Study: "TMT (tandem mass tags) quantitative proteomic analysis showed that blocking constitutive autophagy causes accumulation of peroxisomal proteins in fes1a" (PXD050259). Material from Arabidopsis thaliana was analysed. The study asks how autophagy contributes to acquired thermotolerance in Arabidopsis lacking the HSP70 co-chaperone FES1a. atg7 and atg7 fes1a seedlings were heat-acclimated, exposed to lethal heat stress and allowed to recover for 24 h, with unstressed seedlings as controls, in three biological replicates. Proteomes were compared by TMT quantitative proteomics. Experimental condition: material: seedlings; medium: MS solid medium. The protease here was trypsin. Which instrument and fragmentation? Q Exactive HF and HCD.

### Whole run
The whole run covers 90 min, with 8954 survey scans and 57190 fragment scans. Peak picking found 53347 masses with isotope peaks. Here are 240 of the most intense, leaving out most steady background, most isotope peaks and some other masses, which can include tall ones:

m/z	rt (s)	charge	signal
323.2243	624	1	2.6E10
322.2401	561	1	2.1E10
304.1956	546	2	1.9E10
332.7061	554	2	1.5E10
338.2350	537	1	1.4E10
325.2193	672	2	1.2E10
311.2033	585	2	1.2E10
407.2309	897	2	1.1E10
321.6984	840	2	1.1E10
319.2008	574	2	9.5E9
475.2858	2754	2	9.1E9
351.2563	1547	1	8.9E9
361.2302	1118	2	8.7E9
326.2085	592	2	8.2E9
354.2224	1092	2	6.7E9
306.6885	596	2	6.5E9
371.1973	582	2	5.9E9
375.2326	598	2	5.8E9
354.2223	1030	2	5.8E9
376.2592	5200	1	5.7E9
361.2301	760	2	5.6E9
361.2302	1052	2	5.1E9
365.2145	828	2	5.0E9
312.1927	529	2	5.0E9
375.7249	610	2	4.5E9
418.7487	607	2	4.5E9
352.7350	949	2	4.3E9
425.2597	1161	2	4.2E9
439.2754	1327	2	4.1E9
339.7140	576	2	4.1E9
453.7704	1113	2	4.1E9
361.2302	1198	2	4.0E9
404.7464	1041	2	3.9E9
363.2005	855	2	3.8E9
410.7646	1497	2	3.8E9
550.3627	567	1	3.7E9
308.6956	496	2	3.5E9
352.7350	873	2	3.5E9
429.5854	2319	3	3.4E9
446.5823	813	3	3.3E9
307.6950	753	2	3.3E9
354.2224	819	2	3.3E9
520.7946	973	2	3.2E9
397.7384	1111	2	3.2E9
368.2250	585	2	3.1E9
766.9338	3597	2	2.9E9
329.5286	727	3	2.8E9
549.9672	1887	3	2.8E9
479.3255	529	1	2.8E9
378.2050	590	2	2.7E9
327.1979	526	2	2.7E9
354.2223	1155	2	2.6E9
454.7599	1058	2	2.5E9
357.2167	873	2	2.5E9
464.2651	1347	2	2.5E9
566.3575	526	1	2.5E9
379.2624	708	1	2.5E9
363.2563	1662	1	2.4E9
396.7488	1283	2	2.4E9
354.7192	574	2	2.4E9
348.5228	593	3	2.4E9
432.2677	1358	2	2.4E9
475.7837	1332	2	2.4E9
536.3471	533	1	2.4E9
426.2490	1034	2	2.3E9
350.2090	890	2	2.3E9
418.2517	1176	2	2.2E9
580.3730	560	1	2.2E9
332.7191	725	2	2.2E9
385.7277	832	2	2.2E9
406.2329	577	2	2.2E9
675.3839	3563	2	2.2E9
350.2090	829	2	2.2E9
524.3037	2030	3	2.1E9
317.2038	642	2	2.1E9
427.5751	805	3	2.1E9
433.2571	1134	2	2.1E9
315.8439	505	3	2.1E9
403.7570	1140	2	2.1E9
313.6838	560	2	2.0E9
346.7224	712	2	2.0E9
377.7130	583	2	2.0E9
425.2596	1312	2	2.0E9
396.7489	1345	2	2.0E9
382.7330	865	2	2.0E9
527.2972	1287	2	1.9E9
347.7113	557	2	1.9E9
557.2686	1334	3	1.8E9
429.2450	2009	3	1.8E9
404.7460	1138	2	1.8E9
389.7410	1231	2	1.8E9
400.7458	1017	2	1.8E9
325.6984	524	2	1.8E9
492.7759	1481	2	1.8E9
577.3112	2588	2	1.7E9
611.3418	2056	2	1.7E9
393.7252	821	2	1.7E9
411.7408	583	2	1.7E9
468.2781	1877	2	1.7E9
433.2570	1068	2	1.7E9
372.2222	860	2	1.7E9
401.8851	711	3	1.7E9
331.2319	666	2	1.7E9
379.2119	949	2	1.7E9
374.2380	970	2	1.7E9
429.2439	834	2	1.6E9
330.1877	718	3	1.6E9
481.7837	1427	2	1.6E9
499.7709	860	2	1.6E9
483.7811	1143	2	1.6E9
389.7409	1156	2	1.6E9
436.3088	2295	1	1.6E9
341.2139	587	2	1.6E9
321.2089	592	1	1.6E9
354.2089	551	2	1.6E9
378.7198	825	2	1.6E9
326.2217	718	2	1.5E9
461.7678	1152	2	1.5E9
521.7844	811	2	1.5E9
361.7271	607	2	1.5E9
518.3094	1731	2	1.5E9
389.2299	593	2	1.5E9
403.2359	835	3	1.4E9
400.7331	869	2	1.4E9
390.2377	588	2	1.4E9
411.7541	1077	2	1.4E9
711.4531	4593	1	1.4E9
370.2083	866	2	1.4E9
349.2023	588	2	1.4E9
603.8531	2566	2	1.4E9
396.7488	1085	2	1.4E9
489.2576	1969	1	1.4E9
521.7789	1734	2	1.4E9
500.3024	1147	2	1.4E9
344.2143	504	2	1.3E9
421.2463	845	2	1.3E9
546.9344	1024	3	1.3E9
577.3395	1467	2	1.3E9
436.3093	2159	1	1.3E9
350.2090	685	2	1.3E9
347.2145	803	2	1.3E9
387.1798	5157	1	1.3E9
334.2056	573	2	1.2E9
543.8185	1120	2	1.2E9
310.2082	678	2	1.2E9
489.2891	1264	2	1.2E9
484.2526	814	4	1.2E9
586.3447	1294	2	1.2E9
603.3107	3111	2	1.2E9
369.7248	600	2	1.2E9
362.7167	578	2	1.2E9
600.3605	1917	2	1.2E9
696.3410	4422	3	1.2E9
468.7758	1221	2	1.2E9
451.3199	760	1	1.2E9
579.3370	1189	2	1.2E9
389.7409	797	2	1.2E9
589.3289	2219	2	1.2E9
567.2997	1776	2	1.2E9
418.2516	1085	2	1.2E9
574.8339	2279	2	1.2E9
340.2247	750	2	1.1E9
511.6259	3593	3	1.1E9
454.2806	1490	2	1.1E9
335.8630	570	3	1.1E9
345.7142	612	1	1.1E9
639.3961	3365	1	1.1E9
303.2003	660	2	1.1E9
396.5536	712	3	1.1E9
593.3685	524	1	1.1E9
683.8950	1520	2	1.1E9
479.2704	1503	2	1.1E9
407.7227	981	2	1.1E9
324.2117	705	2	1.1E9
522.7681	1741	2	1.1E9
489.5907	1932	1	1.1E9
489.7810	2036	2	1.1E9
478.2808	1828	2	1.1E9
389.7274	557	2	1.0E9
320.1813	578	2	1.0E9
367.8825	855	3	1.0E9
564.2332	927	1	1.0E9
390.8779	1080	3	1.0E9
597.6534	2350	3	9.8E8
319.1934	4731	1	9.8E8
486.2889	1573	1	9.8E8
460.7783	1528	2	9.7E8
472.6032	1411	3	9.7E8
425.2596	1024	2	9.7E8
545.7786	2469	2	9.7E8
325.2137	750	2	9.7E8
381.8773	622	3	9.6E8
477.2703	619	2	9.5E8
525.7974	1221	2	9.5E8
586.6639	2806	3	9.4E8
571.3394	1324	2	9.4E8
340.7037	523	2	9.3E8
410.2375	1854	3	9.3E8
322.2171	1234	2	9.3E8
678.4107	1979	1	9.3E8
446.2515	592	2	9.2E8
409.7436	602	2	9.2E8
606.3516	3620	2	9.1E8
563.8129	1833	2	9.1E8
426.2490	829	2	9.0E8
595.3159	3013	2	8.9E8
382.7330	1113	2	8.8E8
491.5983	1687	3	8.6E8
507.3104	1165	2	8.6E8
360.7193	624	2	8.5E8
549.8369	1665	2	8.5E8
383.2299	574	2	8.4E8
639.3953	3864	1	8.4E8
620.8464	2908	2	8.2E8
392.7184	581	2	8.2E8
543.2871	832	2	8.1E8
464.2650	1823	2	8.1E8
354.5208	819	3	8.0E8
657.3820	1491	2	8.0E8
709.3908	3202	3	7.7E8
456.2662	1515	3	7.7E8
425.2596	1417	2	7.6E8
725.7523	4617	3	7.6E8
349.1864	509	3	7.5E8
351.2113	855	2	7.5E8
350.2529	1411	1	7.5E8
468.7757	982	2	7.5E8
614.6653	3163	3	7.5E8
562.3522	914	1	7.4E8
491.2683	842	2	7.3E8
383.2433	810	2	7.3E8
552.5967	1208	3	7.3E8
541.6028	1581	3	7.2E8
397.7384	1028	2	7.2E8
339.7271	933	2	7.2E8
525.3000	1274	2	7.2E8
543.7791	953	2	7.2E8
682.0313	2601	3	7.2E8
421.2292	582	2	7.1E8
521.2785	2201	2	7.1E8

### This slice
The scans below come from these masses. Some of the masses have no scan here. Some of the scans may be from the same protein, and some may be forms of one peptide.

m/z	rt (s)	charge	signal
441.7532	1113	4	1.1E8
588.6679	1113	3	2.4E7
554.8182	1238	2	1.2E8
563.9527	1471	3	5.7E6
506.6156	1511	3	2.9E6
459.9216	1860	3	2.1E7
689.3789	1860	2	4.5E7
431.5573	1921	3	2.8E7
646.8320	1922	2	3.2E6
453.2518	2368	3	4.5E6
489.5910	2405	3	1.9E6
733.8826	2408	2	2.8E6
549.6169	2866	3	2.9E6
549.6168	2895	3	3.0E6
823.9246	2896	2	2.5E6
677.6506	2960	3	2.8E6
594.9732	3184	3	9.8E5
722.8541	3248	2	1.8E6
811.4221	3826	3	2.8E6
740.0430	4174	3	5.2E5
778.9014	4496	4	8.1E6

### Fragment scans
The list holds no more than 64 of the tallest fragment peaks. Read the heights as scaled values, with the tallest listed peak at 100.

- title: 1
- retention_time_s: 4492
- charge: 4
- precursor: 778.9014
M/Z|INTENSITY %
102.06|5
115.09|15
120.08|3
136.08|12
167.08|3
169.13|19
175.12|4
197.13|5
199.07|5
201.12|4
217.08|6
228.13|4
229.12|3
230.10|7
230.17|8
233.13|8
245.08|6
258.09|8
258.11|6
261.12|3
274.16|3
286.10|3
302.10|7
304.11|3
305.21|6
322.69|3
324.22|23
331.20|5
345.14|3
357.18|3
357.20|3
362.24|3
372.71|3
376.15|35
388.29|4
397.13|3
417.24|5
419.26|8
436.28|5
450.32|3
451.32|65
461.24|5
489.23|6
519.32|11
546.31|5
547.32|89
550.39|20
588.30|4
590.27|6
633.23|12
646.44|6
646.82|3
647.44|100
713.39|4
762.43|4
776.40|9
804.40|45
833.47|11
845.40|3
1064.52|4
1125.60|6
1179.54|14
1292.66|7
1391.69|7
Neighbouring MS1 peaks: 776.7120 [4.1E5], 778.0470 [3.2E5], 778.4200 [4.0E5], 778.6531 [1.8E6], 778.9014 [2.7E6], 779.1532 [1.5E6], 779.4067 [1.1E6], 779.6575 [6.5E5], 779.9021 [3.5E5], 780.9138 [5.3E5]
Annotation: y1 +K(tmtpro) = 451.32; y2 +V = 550.39; y3 +P = 647.44; y3++ = 324.22; b1 +(tmtpro)-G = 362.24; b2 +G = 419.26; b3 +Q = 547.32; b5 +PC(cam) = 804.40; b7 +PY = 1064.52; b8 +D = 1179.54; b10 +IV = 1391.69; a3 = 519.32; a5 = 776.40; internal PV-CO = 169.13; internal PV = 197.13; internal ES-H2O = 199.07; internal DI-CO = 201.12; internal ES = 217.08; internal VQ = 228.13; internal DI = 229.12; internal PC(cam)-CO = 230.10; internal PY-CO = 233.13; internal DE = 245.08; internal PC(cam) = 258.09; internal QE = 258.11; internal PY = 261.12; internal ESS-H2O = 286.10; internal DEG = 302.10; internal ESS = 304.11; internal QES = 345.14; internal VQE = 357.18; internal PYD = 376.15; internal PYDI = 489.23; internal PYDIV = 588.30; internal PC(cam)PYD = 633.23; Imm-E = 102.06; Imm-Y = 136.08; cleaved tag = 305.21
Hits:
#1 (tmtpro)-GGQPC(cam)PYDIVQESSEVDEGIPVK(tmtpro) via the M+1 peak (prob. 0.90)
From: Kunitz trypsin inhibitor 4 (KTI4, Q8RXD5)

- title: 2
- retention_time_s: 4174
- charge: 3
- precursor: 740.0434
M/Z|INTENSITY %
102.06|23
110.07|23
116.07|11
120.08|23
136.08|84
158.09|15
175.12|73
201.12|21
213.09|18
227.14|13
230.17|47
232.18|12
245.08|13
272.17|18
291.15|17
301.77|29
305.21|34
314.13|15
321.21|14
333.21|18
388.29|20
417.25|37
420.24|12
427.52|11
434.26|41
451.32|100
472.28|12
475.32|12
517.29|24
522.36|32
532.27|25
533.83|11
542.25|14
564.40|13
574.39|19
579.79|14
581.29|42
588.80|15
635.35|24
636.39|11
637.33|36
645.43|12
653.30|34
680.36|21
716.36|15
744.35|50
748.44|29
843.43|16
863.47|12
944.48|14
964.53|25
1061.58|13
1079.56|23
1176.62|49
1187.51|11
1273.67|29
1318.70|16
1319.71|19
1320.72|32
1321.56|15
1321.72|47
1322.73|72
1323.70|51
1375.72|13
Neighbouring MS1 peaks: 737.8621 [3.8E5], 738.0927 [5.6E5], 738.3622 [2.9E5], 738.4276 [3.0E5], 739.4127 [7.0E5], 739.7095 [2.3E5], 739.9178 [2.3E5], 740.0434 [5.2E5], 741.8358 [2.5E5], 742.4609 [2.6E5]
Annotation: y1 +R = 175.12; y2 +P = 272.17; y4 +SI = 472.28; y5 +Y = 635.35; y6 +I = 748.44; y7 +D = 863.47; y8 +T = 964.53; y9 +D = 1079.56; y10++ +P = 588.80; y11++ +P = 637.33; b1 +(tmtpro)-E = 434.26; b2 +M(ox) = 581.29; b3 +Y = 744.35; b4 +V = 843.43; b5 +T = 944.48; y1-NH3 = 158.09; y10-H2O++ = 579.79; b2-CH4SO = 517.29; b3-CH4SO = 680.36; a3 = 716.36; internal PDT = 314.13; internal PDTDI = 542.25; Imm-E = 102.06; Imm-Y = 136.08; cleaved tag = 305.21
Hits:
#1 (tmtpro)-EM(ox)YVTPPDTDIYSIPR via the M+1 peak (prob. 0.99)
From: PLASTID TRANSCRIPTIONALLY ACTIVE protein 6, chloroplastic (PTAC6, Q9XI19)

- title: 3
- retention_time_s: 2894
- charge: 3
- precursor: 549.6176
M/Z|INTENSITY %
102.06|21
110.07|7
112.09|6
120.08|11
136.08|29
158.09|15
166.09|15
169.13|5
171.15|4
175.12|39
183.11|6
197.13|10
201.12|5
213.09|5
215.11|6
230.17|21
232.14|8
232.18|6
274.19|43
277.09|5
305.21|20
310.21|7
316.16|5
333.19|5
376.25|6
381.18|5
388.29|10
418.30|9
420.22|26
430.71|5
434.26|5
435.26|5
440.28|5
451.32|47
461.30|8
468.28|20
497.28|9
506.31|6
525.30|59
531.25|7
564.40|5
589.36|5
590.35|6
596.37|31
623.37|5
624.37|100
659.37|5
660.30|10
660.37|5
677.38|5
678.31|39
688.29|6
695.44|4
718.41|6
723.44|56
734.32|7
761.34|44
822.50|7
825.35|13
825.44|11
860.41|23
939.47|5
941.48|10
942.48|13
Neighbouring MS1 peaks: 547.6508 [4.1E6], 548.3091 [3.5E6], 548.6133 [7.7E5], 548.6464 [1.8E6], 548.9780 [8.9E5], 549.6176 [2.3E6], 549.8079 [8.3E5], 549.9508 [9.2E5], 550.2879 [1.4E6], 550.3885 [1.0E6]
Annotation: y1 +R = 175.12; y2 +G = 232.14; y3 +T = 333.19; y4 +S = 420.22; y6 +EE = 678.31; y7 +M(ox) = 825.35; b1 +(tmtpro)-Y = 468.28; b2 +G = 525.30; b3 +V = 624.37; b4 +V = 723.44; b5 +V = 822.50; y1-NH3 = 158.09; y2-NH3 = 215.11; y3-NH3 = 316.16; y5-H2O = 531.25; y6-H2O = 660.30; y7-CH4SO = 761.34; y8-CH4SO = 860.41; a1 = 440.28; a3 = 596.37; a4 = 695.44; internal M(ox)E = 277.09; Imm-E = 102.06; Imm-R-NH3 = 112.09; Imm-Y = 136.08; cleaved tag = 305.21
Hits:
#1 (tmtpro)-YGVVVM(ox)EESTGR (prob. 0.99)
From: Mannose-1-phosphate guanylyltransferase 1 (CYT1, O22287)

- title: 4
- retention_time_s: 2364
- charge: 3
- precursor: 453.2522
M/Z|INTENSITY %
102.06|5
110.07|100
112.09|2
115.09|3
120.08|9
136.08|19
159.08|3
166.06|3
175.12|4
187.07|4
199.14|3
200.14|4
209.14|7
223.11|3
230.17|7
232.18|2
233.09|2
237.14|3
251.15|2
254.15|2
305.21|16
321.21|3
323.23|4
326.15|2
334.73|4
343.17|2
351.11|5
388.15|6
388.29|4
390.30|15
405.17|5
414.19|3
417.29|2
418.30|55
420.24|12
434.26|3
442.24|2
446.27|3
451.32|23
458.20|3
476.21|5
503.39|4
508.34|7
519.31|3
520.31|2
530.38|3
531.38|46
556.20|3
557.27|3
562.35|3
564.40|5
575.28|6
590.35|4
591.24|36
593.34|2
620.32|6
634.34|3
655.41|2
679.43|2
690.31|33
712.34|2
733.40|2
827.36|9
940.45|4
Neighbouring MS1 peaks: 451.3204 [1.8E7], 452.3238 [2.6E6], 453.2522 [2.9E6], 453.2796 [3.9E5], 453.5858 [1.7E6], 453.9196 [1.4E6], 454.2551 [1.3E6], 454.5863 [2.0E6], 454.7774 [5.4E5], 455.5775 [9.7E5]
Annotation: y3 +RDD = 405.17; y5 +GE = 591.24; y6 +V = 690.31; y7 +H = 827.36; y7++ = 414.19; y8 +I = 940.45; b1 +(tmtpro)-I = 418.30; b2 +I = 531.38; b3++ +H = 334.73; y3-NH3 = 388.15; a1 = 390.30; a2 = 503.39; internal GE-CO = 159.08; internal GE = 187.07; internal HV-CO = 209.14; internal HV = 237.14; internal IH = 251.15; internal GER = 343.17; internal VGER = 442.24; internal GERD = 458.20; Imm-E = 102.06; Imm-H = 110.07; Imm-R-NH3 = 112.09; cleaved tag = 305.21
Hits:
#1 (tmtpro)-IIHVGERDD (prob. 0.98)
From: PLASTID TRANSCRIPTIONALLY ACTIVE protein 6, chloroplastic (PTAC6, Q9XI19)

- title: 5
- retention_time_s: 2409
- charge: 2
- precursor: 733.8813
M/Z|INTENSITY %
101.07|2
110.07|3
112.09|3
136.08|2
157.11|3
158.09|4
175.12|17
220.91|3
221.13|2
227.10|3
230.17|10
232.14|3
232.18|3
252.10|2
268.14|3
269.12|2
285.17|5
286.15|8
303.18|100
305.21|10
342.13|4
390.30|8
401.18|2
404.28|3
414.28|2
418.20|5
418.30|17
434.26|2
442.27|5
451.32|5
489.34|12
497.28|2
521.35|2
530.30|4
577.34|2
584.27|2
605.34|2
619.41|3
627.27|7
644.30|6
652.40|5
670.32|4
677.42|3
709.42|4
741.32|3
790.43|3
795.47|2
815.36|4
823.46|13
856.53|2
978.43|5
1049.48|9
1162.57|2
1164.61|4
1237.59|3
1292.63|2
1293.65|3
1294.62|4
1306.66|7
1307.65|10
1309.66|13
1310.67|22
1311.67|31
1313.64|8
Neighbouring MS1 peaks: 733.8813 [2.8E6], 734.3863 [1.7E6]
Annotation: y1 +R = 175.12; y2 +Q = 303.18; y3 +D = 418.20; y5 +PE = 644.30; y7 +GN = 815.36; y8 +Y = 978.43; b1 +(tmtpro)-L = 418.30; b2 +A = 489.34; b3 +Y = 652.40; b4 +G = 709.42; b5 +N = 823.46; y1-H2O = 157.11; y1-NH3 = 158.09; y2-H2O = 285.17; y2-NH3 = 286.15; y3-NH3 = 401.18; y5-NH3 = 627.27; y6-NH3 = 741.32; a1 = 390.30; internal PE = 227.10; internal GNP = 269.12; internal PED = 342.13; Imm-Q = 101.07; Imm-R-NH3 = 112.09; Imm-Y = 136.08; cleaved tag = 305.21
Hits:
#1 (tmtpro)-LAYGNPEDQR (prob. 0.99)
From: U-box domain-containing protein 13 (PUB13, Q9SNC6)

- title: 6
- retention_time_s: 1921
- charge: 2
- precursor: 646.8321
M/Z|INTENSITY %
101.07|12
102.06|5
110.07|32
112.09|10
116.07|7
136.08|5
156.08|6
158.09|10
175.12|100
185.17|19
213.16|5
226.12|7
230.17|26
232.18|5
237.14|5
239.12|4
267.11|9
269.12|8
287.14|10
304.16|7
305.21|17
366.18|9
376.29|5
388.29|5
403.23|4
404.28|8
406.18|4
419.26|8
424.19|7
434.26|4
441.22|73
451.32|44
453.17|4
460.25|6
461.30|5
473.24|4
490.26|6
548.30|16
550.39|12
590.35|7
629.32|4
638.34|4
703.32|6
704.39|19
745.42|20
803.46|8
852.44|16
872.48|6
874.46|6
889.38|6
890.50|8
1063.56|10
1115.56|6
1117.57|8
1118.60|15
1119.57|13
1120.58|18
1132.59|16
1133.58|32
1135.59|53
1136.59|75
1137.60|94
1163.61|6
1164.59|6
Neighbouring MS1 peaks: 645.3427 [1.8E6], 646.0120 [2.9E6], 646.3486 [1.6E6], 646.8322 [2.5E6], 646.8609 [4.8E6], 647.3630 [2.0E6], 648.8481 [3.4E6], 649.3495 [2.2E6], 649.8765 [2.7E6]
Annotation: y1 +R = 175.12; y2 +E = 304.16; y3 +H = 441.22; y5 +FD = 703.32; y7 +GE = 889.38; b1 +(tmtpro)-V = 404.28; b2 +G = 461.30; b3 +E = 590.35; b5 +FD = 852.44; y1-NH3 = 158.09; y2-NH3 = 287.14; y3-NH3 = 424.19; a1 = 376.29; Imm-E = 102.06; Imm-H = 110.07; Imm-R-NH3 = 112.09; cleaved tag = 305.21
Hits:
#1 (tmtpro)-VGEFDHER (prob. 0.99)
From: Kunitz trypsin inhibitor 4 (KTI4, Q8RXD5)

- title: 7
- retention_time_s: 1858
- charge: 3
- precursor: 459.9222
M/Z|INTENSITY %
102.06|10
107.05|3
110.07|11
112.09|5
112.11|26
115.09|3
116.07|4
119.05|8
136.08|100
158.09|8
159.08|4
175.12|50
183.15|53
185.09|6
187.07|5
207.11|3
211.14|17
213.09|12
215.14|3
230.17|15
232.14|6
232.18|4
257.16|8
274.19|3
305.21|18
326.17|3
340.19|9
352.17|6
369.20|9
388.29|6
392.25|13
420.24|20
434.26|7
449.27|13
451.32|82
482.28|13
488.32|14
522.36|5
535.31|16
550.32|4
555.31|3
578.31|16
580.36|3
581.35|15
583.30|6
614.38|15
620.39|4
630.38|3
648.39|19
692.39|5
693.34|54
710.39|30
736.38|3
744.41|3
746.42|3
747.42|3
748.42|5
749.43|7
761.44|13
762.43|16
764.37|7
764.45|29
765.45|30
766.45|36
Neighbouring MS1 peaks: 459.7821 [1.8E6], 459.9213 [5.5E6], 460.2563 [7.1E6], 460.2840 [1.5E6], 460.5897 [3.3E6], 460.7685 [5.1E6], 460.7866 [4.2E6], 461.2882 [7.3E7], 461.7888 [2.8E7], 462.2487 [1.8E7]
Annotation: y1 +K(tmtpro) = 451.32; y2 +Y = 614.38; b1 +(tmtpro)-S = 392.25; b2 +G = 449.27; b3 +E = 578.31; b4 +D = 693.34; b5 +A = 764.37; a3 = 550.32; a5 = 736.38; Imm-E = 102.06; Imm-Y = 136.08; cleaved tag = 305.21
Hits:
#1 (tmtpro)-SGEDAYK(tmtpro) (prob. 0.90)
From: Kunitz trypsin inhibitor 4 (KTI4, Q8RXD5) (or a close relative)

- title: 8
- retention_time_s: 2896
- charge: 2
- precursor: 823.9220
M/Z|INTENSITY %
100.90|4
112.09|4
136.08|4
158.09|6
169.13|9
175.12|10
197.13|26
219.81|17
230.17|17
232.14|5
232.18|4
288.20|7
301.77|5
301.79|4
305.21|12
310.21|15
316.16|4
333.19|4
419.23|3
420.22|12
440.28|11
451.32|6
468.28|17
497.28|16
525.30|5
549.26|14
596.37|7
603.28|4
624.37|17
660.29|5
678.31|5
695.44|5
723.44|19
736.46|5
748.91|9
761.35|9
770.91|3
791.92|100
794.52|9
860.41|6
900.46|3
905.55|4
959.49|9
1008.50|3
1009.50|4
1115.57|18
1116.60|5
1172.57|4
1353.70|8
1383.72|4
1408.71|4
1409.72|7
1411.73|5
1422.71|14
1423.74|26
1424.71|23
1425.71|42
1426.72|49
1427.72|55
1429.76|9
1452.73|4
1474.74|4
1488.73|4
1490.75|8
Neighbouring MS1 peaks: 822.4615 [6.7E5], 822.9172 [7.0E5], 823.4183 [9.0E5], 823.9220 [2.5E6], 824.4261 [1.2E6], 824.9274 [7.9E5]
The same neutral mass as scan 3, at another charge and at about the same time. Shared peaks include that scan's b2, b3, b4, y1, y2, y3, y4 and y6.
Annotation: y1 +R = 175.12; y2 +G = 232.14; y3 +T = 333.19; y4 +S = 420.22; y5 +E = 549.26; y6 +E = 678.31; b1 +(tmtpro)-Y = 468.28; b2 +G = 525.30; b3 +V = 624.37; b4 +V = 723.44; y1-NH3 = 158.09; y3-NH3 = 316.16; y6-H2O = 660.29; y7-CH4SO = 761.35; y8-CH4SO = 860.41; y11-CH4SO = 1115.57; a1 = 440.28; a3 = 596.37; a4 = 695.44; p-CH4SO++ = 791.92; Imm-R-NH3 = 112.09; Imm-Y = 136.08; cleaved tag = 305.21
Hits:
#1 (tmtpro)-YGVVVM(ox)EESTGR (prob. 0.99)
From: Mannose-1-phosphate guanylyltransferase 1 (CYT1, O22287)

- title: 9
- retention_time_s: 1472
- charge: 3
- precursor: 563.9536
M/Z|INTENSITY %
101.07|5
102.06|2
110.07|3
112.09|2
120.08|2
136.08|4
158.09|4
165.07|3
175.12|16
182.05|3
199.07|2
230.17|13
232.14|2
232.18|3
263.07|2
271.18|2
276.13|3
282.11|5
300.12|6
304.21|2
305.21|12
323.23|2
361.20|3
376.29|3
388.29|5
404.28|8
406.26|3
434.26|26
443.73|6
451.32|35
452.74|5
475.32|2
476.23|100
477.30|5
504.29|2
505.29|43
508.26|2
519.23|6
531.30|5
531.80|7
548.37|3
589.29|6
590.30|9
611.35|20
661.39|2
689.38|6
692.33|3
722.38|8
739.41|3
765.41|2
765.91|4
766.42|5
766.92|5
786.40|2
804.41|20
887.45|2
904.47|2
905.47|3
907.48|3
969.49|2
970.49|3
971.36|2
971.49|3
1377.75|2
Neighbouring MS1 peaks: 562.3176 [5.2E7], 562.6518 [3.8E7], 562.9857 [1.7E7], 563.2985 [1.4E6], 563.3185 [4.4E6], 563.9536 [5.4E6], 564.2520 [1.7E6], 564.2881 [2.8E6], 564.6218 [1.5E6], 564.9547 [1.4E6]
Annotation: y1 +K(tmtpro) = 451.32; y2 +C(cam) = 611.35; y3 +Q = 739.41; b1 +(tmtpro)-E = 434.26; b2 +A = 505.29; b4 +PS = 689.38; b5 +D = 804.41; y3-NH3 = 722.38; b5-H2O = 786.40; b6-CH4SO = 887.45; a1 = 406.26; a2 = 477.30; a4 = 661.39; internal PSD-H2O = 282.11; internal PSD = 300.12; Imm-Q = 101.07; Imm-E = 102.06; cleaved tag = 305.21
Hits:
#1 (tmtpro)-EAPSDM(ox)QC(cam)K(tmtpro) (prob. 0.99)
From: Vesicle-associated protein 1-1 (PVA11, Q8VZ95)

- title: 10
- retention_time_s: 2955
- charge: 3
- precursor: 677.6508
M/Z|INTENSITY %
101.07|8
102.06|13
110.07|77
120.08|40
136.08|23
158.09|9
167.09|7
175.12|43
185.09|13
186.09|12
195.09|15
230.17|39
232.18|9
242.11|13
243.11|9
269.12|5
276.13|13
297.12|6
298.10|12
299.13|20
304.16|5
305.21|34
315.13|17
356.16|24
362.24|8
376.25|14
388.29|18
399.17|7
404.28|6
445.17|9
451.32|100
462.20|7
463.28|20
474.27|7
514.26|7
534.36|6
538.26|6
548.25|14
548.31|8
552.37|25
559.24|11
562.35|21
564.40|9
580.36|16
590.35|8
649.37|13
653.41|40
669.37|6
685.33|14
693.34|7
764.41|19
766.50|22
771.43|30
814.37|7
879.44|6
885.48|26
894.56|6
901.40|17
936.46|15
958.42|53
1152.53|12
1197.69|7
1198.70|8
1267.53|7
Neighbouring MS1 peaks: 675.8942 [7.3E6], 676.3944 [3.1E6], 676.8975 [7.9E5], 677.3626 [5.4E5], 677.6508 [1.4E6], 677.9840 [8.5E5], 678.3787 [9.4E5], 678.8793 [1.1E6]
Annotation: y1 +R = 175.12; y2 +E = 304.16; y4 +SF = 538.26; y5 +F = 685.33; y6 +E = 814.37; y7 +S = 901.40; y8 +G = 958.42; y9++ +H = 548.25; y11 +N(deam)G = 1267.53; b1 +(tmtpro)-A = 376.25; b2 +S = 463.28; b3 +V = 562.35; b5 +SD = 764.41; b6 +N(deam) = 879.44; b7 +G = 936.46; y1-NH3 = 158.09; a3 = 534.36; Imm-E = 102.06; Imm-H = 110.07; Imm-F = 120.08; cleaved tag = 305.21
Hits:
#1 (tmtpro)-ASVSDN(deam)GHGSEFSFER (prob. 0.99)
From: Vesicle-associated protein 1-1 (PVA11, Q8VZ95)

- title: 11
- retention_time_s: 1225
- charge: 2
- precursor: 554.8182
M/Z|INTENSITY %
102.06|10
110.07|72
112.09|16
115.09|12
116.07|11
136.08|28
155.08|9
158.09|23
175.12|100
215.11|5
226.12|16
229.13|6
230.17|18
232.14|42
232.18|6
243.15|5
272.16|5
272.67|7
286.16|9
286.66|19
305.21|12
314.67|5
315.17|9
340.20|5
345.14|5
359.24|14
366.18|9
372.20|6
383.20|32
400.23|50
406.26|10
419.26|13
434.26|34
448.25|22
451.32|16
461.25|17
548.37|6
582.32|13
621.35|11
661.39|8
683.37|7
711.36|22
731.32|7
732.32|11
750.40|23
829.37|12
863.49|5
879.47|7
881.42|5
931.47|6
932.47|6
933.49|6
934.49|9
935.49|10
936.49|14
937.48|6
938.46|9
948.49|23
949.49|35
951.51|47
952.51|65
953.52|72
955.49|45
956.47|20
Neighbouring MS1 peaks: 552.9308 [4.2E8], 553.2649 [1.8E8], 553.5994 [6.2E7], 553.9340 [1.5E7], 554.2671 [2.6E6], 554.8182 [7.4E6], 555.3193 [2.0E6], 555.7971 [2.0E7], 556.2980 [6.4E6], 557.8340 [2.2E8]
Annotation: y1 +R = 175.12; y3 +LA = 359.24; b1 +(tmtpro)-T = 406.26; b3 +SQ = 621.35; b4 +E = 750.40; y1-NH3 = 158.09; y2-NH3 = 229.13; Imm-E = 102.06; Imm-R-NH3 = 112.09; cleaved tag = 305.21
Hits:
#1 (tmtpro)-TSQELAR (prob. 0.95)
From: ISWI chromatin-remodeling complex ATPase CHR11 (CHR11, Q8RWY3)

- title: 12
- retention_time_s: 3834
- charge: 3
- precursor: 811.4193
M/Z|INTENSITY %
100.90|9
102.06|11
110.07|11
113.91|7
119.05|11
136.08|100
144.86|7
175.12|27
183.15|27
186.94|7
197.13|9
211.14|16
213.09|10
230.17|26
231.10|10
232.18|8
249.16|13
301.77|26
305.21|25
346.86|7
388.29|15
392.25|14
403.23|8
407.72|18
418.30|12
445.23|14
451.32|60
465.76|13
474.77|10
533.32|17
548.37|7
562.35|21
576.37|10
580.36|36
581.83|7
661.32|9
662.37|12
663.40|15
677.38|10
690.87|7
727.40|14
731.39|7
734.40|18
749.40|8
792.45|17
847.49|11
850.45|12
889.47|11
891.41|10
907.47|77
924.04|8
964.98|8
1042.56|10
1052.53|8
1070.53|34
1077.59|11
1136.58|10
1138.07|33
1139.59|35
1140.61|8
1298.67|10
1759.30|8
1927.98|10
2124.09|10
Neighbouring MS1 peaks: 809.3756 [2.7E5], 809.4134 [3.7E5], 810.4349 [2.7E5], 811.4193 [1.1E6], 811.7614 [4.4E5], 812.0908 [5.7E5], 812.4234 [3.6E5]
Annotation: y1 +R = 175.12; y3 +VE = 403.23; y5 +EE = 661.32; y7 +TE = 891.41; y8++ +K(tmtpro) = 662.37; y9++ +G = 690.87; b1 +(tmtpro)-S = 392.25; b3 +IA = 576.37; b4 +S = 663.40; b5 +E = 792.45; b7 +ME = 1052.53; a3 = 548.37; Imm-E = 102.06; cleaved tag = 305.21
Hits:
#1 (tmtpro)-SIASEMEGK(tmtpro)TEEEVER (prob. 0.90)
From: ISWI chromatin-remodeling complex ATPase CHR11 (CHR11, Q8RWY3) (or a close relative)

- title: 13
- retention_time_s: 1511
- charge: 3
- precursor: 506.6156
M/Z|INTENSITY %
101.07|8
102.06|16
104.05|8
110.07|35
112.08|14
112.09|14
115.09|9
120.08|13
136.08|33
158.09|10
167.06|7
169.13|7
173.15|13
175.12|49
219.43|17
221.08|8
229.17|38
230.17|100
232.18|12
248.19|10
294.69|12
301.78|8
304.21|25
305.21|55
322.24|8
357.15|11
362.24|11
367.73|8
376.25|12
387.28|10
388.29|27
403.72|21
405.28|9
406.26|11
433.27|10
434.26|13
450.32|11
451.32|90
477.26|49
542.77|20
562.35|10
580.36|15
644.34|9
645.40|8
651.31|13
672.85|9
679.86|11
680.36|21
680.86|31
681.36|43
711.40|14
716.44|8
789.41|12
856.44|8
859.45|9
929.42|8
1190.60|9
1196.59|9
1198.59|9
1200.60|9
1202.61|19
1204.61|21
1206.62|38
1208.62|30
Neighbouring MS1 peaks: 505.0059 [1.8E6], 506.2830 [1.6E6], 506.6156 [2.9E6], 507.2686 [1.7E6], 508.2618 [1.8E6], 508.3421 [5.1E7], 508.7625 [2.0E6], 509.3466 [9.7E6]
Annotation: y1 +K(tmtpro) = 451.32; y2 +E = 580.36; y3 +M = 711.40; b1 +(tmtpro)-T = 406.26; b4++ +RED = 403.72; y2-H2O = 562.35; b4-NH3 = 789.41; Imm-E = 102.06; Imm-M = 104.05; Imm-R-NH3 = 112.09; cleaved tag = 305.21
Hits:
#1 (tmtpro)-TREDMEK(tmtpro) via the M+1 peak (prob. 0.80)
From: PLASTID TRANSCRIPTIONALLY ACTIVE protein 6, chloroplastic (PTAC6, Q9XI19), if the peptide is right

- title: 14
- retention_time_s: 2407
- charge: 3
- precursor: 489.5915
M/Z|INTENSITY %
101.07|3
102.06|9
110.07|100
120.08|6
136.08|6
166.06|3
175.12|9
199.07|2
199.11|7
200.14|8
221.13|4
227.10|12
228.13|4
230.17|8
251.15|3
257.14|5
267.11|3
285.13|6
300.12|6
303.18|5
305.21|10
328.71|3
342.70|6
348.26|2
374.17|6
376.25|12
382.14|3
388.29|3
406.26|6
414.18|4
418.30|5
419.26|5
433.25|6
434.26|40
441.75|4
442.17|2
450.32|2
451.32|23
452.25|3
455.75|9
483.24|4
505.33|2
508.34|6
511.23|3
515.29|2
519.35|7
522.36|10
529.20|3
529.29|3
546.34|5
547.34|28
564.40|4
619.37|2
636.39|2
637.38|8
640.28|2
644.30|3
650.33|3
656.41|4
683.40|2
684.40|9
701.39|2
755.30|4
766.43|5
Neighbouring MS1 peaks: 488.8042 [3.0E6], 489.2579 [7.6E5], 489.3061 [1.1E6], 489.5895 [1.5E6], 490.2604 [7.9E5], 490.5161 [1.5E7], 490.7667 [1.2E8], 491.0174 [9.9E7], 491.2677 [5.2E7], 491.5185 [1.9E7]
The same neutral mass as scan 5, at another charge and at about the same time. The peaks in common include scan 5's b1, y1, y2 and y5.
Annotation: y1 +R = 175.12; y2 +Q = 303.18; y5 +PED = 644.30; b1 +(tmtpro)-L = 418.30; Imm-Q = 101.07; Imm-E = 102.06; Imm-Y = 136.08; cleaved tag = 305.21
Hits:
#1 (tmtpro)-LAYGNPEDQR (prob. 0.90)
From: U-box domain-containing protein 13 (PUB13, Q9SNC6)

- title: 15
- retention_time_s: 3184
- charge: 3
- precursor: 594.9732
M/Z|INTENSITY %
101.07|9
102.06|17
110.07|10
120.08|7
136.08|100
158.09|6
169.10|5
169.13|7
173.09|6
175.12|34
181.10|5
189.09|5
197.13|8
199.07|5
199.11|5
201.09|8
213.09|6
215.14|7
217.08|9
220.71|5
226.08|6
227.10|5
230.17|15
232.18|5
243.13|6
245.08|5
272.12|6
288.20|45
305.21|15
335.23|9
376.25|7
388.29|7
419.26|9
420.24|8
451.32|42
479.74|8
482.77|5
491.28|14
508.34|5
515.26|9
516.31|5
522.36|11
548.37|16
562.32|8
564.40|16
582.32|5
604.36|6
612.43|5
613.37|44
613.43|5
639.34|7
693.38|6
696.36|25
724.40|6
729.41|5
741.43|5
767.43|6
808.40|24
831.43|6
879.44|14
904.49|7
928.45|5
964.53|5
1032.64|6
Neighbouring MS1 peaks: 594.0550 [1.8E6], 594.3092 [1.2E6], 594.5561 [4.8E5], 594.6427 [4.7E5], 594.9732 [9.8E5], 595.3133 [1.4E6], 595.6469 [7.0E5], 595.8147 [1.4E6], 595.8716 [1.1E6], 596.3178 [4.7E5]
Annotation: y1 +R = 175.12; y4 +VLE = 516.31; y5 +P = 613.37; y6 +Q = 741.43; y7 +Y = 904.49; b4 = 693.38; b5 +D = 808.40; b6 +A = 879.44; y1-NH3 = 158.09; y6-NH3 = 724.40; Imm-Q = 101.07; Imm-E = 102.06; Imm-Y = 136.08; cleaved tag = 305.21
Hits:
#1 (tmtpro)-SSDVDAYQPVLER (prob. 0.85)
From: U-box domain-containing protein 13 (PUB13, Q9SNC6)

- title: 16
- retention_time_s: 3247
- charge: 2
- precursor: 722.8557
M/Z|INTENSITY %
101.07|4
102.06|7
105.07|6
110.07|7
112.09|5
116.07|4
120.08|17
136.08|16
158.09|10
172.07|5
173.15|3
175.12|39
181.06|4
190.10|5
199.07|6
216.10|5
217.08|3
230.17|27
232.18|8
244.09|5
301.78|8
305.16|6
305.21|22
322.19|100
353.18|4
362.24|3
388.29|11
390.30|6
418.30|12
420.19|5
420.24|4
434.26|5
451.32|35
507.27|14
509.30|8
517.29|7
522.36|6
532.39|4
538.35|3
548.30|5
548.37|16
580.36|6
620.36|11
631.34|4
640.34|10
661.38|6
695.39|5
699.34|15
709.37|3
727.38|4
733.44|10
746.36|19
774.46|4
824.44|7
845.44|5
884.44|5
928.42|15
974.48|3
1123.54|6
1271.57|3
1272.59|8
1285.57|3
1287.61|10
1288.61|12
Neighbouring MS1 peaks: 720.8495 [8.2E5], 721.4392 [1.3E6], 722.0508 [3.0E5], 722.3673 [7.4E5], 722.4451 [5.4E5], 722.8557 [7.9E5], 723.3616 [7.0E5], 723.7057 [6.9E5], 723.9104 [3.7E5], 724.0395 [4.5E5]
Annotation: y1 +R = 175.12; y2 +F = 322.19; y5 +VYD = 699.34; y7 +ND = 928.42; b2 +(tmtpro)-PD = 517.29; b3 +N = 631.34; b4 +D = 746.36; b5 +V = 845.44; y1-NH3 = 158.09; y2-NH3 = 305.16; y3-NH3 = 420.19; Imm-R-NH3 = 112.09; Imm-F = 120.08; Imm-Y = 136.08; cleaved tag = 305.21
Hits:
#1 (tmtpro)-PDNDVYDFR (prob. 0.99)
From: PLASTID TRANSCRIPTIONALLY ACTIVE protein 6, chloroplastic (PTAC6, Q9XI19)

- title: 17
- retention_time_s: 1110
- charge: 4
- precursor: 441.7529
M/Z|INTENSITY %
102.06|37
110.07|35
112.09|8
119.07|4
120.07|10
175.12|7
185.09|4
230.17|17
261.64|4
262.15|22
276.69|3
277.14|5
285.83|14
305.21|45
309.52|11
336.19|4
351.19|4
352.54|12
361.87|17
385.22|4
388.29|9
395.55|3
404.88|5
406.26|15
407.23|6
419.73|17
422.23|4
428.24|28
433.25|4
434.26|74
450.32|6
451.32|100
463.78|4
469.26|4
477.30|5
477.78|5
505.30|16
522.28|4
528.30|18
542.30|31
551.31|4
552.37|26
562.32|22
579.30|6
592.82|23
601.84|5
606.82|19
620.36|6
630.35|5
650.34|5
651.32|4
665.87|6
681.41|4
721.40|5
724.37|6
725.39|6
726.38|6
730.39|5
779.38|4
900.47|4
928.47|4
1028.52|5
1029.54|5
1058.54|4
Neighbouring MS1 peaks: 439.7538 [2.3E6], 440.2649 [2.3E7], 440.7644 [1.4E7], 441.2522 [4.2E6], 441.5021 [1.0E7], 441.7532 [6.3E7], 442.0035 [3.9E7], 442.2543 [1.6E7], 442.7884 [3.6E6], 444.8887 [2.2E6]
Annotation: y1 +K(tmtpro) = 451.32; y2 +T = 552.37; y2++ = 276.69; y3 +E = 681.41; y7++ = 601.84; y8++ +G = 630.35; y9++ +A = 665.87; b1 +(tmtpro)-E = 434.26; b2 +A = 505.30; b3 +G = 562.32; b5++ +HR = 428.24; b5+++ = 285.83; b6++ +V = 477.78; b7++ +E = 542.30; b7+++ = 361.87; b8++ +E = 606.82; b8+++ = 404.88; b5-NH3++ = 419.73; b6-NH3++ = 469.26; a1 = 406.26; a2 = 477.30; internal GHR = 351.19; internal RVE = 385.22; internal AGHR = 422.23; internal HRVE = 522.28; Imm-E = 102.06; Imm-H = 110.07; Imm-R-NH3 = 112.09; cleaved tag = 305.21
Hits:
#1 (tmtpro)-EAGHRVEETK(tmtpro) (prob. 0.99)
From: Vesicle-associated protein 1-1 (PVA11, Q8VZ95) (or a close relative)

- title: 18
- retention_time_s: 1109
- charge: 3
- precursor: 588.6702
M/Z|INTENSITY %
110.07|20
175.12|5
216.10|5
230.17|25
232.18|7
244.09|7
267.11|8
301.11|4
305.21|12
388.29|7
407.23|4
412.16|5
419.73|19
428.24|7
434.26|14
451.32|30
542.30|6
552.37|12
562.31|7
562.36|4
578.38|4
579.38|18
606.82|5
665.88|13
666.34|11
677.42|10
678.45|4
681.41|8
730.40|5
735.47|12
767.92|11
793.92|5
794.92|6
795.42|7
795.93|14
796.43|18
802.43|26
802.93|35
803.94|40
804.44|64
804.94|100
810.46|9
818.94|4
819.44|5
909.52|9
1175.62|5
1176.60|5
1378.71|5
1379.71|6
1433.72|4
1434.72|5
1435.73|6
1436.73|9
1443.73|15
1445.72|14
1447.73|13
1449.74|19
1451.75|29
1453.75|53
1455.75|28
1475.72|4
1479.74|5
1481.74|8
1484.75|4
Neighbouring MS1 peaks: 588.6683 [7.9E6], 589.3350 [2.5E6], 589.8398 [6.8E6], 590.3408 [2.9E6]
The same neutral mass as scan 17, at another charge and at about the same time. The peaks in common include that scan's b1, b5++, b7++, b8++, y1, y2, y3 and y9++.
Annotation: y1 +K(tmtpro) = 451.32; y2 +T = 552.37; y3 +E = 681.41; y4 +E = 810.46; y5 +V = 909.52; y9++ = 665.88; b1 +(tmtpro)-E = 434.26; b5++ = 428.24; b7++ +VE = 542.30; b8++ +E = 606.82; b5-NH3++ = 419.73; Imm-H = 110.07; cleaved tag = 305.21
Hits:
#1 (tmtpro)-EAGHRVEETK(tmtpro) (prob. 0.99)
From: Vesicle-associated protein 1-1 (PVA11, Q8VZ95) (or a close relative)

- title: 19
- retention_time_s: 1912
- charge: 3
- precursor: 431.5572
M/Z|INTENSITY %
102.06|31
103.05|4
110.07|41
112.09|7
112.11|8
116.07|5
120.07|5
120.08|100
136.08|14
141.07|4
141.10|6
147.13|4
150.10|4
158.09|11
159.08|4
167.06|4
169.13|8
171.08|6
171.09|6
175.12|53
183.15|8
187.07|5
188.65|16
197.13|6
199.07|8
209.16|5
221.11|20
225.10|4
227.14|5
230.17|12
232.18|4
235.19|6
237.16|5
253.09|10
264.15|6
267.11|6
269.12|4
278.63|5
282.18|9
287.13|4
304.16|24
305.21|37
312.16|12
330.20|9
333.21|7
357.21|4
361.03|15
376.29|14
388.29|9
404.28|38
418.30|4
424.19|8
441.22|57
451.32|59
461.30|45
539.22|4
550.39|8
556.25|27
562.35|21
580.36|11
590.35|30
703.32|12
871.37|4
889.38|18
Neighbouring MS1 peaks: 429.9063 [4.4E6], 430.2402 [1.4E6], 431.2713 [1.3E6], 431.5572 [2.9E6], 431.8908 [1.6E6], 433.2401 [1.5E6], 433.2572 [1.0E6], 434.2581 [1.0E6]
The same neutral mass as scan 6, at another charge and at about the same time. Recurring here: scan 6's b1, b2, b3, y1, y2, y3, y5 and y7.
Annotation: y1 +R = 175.12; y2 +E = 304.16; y3 +H = 441.22; y3++ = 221.11; y4 +D = 556.25; y4++ = 278.63; y5 +F = 703.32; y7 +GE = 889.38; b1 +(tmtpro)-V = 404.28; b2 +G = 461.30; b3 +E = 590.35; y1-NH3 = 158.09; y2-NH3 = 287.13; y3-NH3 = 424.19; y4-NH3 = 539.22; y7-H2O = 871.37; a1 = 376.29; a3 = 562.35; internal GE-CO = 159.08; internal GE = 187.07; internal DH-CO = 225.10; internal DH = 253.09; internal HE = 267.11; Imm-E = 102.06; Imm-H = 110.07; Imm-R-NH3 = 112.09; Imm-F = 120.08; cleaved tag = 305.21
Hits:
#1 (tmtpro)-VGEFDHER (prob. 0.99)
From: Kunitz trypsin inhibitor 4 (KTI4, Q8RXD5)

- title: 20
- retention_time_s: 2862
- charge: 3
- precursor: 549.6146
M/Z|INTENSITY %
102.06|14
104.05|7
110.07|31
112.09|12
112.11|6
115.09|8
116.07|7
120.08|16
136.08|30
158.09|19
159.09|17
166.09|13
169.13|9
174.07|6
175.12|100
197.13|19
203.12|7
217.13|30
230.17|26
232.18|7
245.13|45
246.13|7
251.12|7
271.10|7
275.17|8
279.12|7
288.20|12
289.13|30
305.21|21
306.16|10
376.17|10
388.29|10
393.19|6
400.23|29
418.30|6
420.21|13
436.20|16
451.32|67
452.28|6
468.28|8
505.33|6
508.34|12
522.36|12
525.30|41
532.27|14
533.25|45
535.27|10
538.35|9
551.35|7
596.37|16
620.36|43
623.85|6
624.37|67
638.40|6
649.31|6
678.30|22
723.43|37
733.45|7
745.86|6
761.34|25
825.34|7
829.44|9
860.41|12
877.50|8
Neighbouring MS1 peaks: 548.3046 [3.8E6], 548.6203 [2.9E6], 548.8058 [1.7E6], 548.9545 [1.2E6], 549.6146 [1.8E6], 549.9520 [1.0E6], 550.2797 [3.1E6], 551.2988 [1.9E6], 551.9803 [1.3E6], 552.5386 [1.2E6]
The same neutral mass as scan 8, at another charge. The peaks in common include that scan's b1, b2, b3, b4, y1, y4 and y6.
Annotation: y1 +R = 175.12; y4 +STG = 420.21; y6 +EE = 678.30; y7 +M(ox) = 825.34; b1 +(tmtpro)-Y = 468.28; b2 +G = 525.30; b3 +V = 624.37; b4 +V = 723.43; y1-NH3 = 158.09; y7-CH4SO = 761.34; y8-CH4SO = 860.41; a3 = 596.37; Imm-E = 102.06; Imm-M = 104.05; Imm-R-NH3 = 112.09; Imm-Y = 136.08; cleaved tag = 305.21
Hits:
#1 (tmtpro)-YGVVVM(ox)EESTGR (prob. 0.90)
From: Mannose-1-phosphate guanylyltransferase 1 (CYT1, O22287)

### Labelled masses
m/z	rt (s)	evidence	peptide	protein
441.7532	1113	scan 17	(tmtpro)-EAGHRVEETK(tmtpro)	PVA11 (or a close relative)
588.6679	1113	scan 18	(tmtpro)-EAGHRVEETK(tmtpro)	PVA11 (or a close relative)
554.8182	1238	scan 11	(tmtpro)-TSQELAR	CHR11
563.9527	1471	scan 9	(tmtpro)-EAPSDM(ox)QC(cam)K(tmtpro)	PVA11
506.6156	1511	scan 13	(tmtpro)-TREDMEK(tmtpro) via the M+1 peak (uncertain)	PTAC6, if the peptide is right
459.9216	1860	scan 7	(tmtpro)-SGEDAYK(tmtpro)	KTI4 (or a close relative)
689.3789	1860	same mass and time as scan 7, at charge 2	(tmtpro)-SGEDAYK(tmtpro)	KTI4 (or a close relative)
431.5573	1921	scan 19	(tmtpro)-VGEFDHER	KTI4
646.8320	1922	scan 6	(tmtpro)-VGEFDHER	KTI4
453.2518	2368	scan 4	(tmtpro)-IIHVGERDD	PTAC6
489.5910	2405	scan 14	(tmtpro)-LAYGNPEDQR	PUB13
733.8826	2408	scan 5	(tmtpro)-LAYGNPEDQR	PUB13
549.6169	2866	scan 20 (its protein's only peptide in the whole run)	(tmtpro)-YGVVVM(ox)EESTGR	CYT1 (rests on one peptide)
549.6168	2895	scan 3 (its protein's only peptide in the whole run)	(tmtpro)-YGVVVM(ox)EESTGR	CYT1 (rests on one peptide)
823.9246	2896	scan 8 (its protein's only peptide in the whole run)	(tmtpro)-YGVVVM(ox)EESTGR	CYT1 (rests on one peptide)
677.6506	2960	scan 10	(tmtpro)-ASVSDN(deam)GHGSEFSFER	PVA11
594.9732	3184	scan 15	(tmtpro)-SSDVDAYQPVLER	PUB13
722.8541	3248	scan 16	(tmtpro)-PDNDVYDFR	PTAC6
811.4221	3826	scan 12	(tmtpro)-SIASEMEGK(tmtpro)TEEEVER	CHR11 (or a close relative)
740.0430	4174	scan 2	(tmtpro)-EM(ox)YVTPPDTDIYSIPR via the M+1 peak	PTAC6
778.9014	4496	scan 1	(tmtpro)-GGQPC(cam)PYDIVQESSEVDEGIPVK(tmtpro) via the M+1 peak	KTI4

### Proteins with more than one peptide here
- Scans 1, 6, 7 and 19: 3 peptides of Kunitz trypsin inhibitor 4 (KTI4, Q8RXD5). These scans cover residues 62-84, 120-127 and 155-161 of its 215 residues. 1 of the peptides could also come from a close relative.
- Scans 2, 4 and 16: 3 peptides of PLASTID TRANSCRIPTIONALLY ACTIVE protein 6, chloroplastic (PTAC6, Q9XI19). These scans cover residues 153-177 and 287-295 of its 328 residues. Scan 13 may belong here too.
- Scans 5, 14 and 15: 2 peptides of U-box domain-containing protein 13 (PUB13, Q9SNC6). These scans cover residues 162-174 and 361-370 of its 660 residues.
- Scans 9, 10, 17 and 18: 3 peptides of Vesicle-associated protein 1-1 (PVA11, Q8VZ95). These scans cover residues 92-100, 127-136 and 163-178 of its 256 residues. 1 of the peptides could also come from a close relative.
- Scans 11 and 12: 2 peptides of ISWI chromatin-remodeling complex ATPase CHR11 (CHR11, Q8RWY3). These scans cover residues 867-882 and 990-996 of its 1056 residues. 1 of the peptides could also come from a close relative.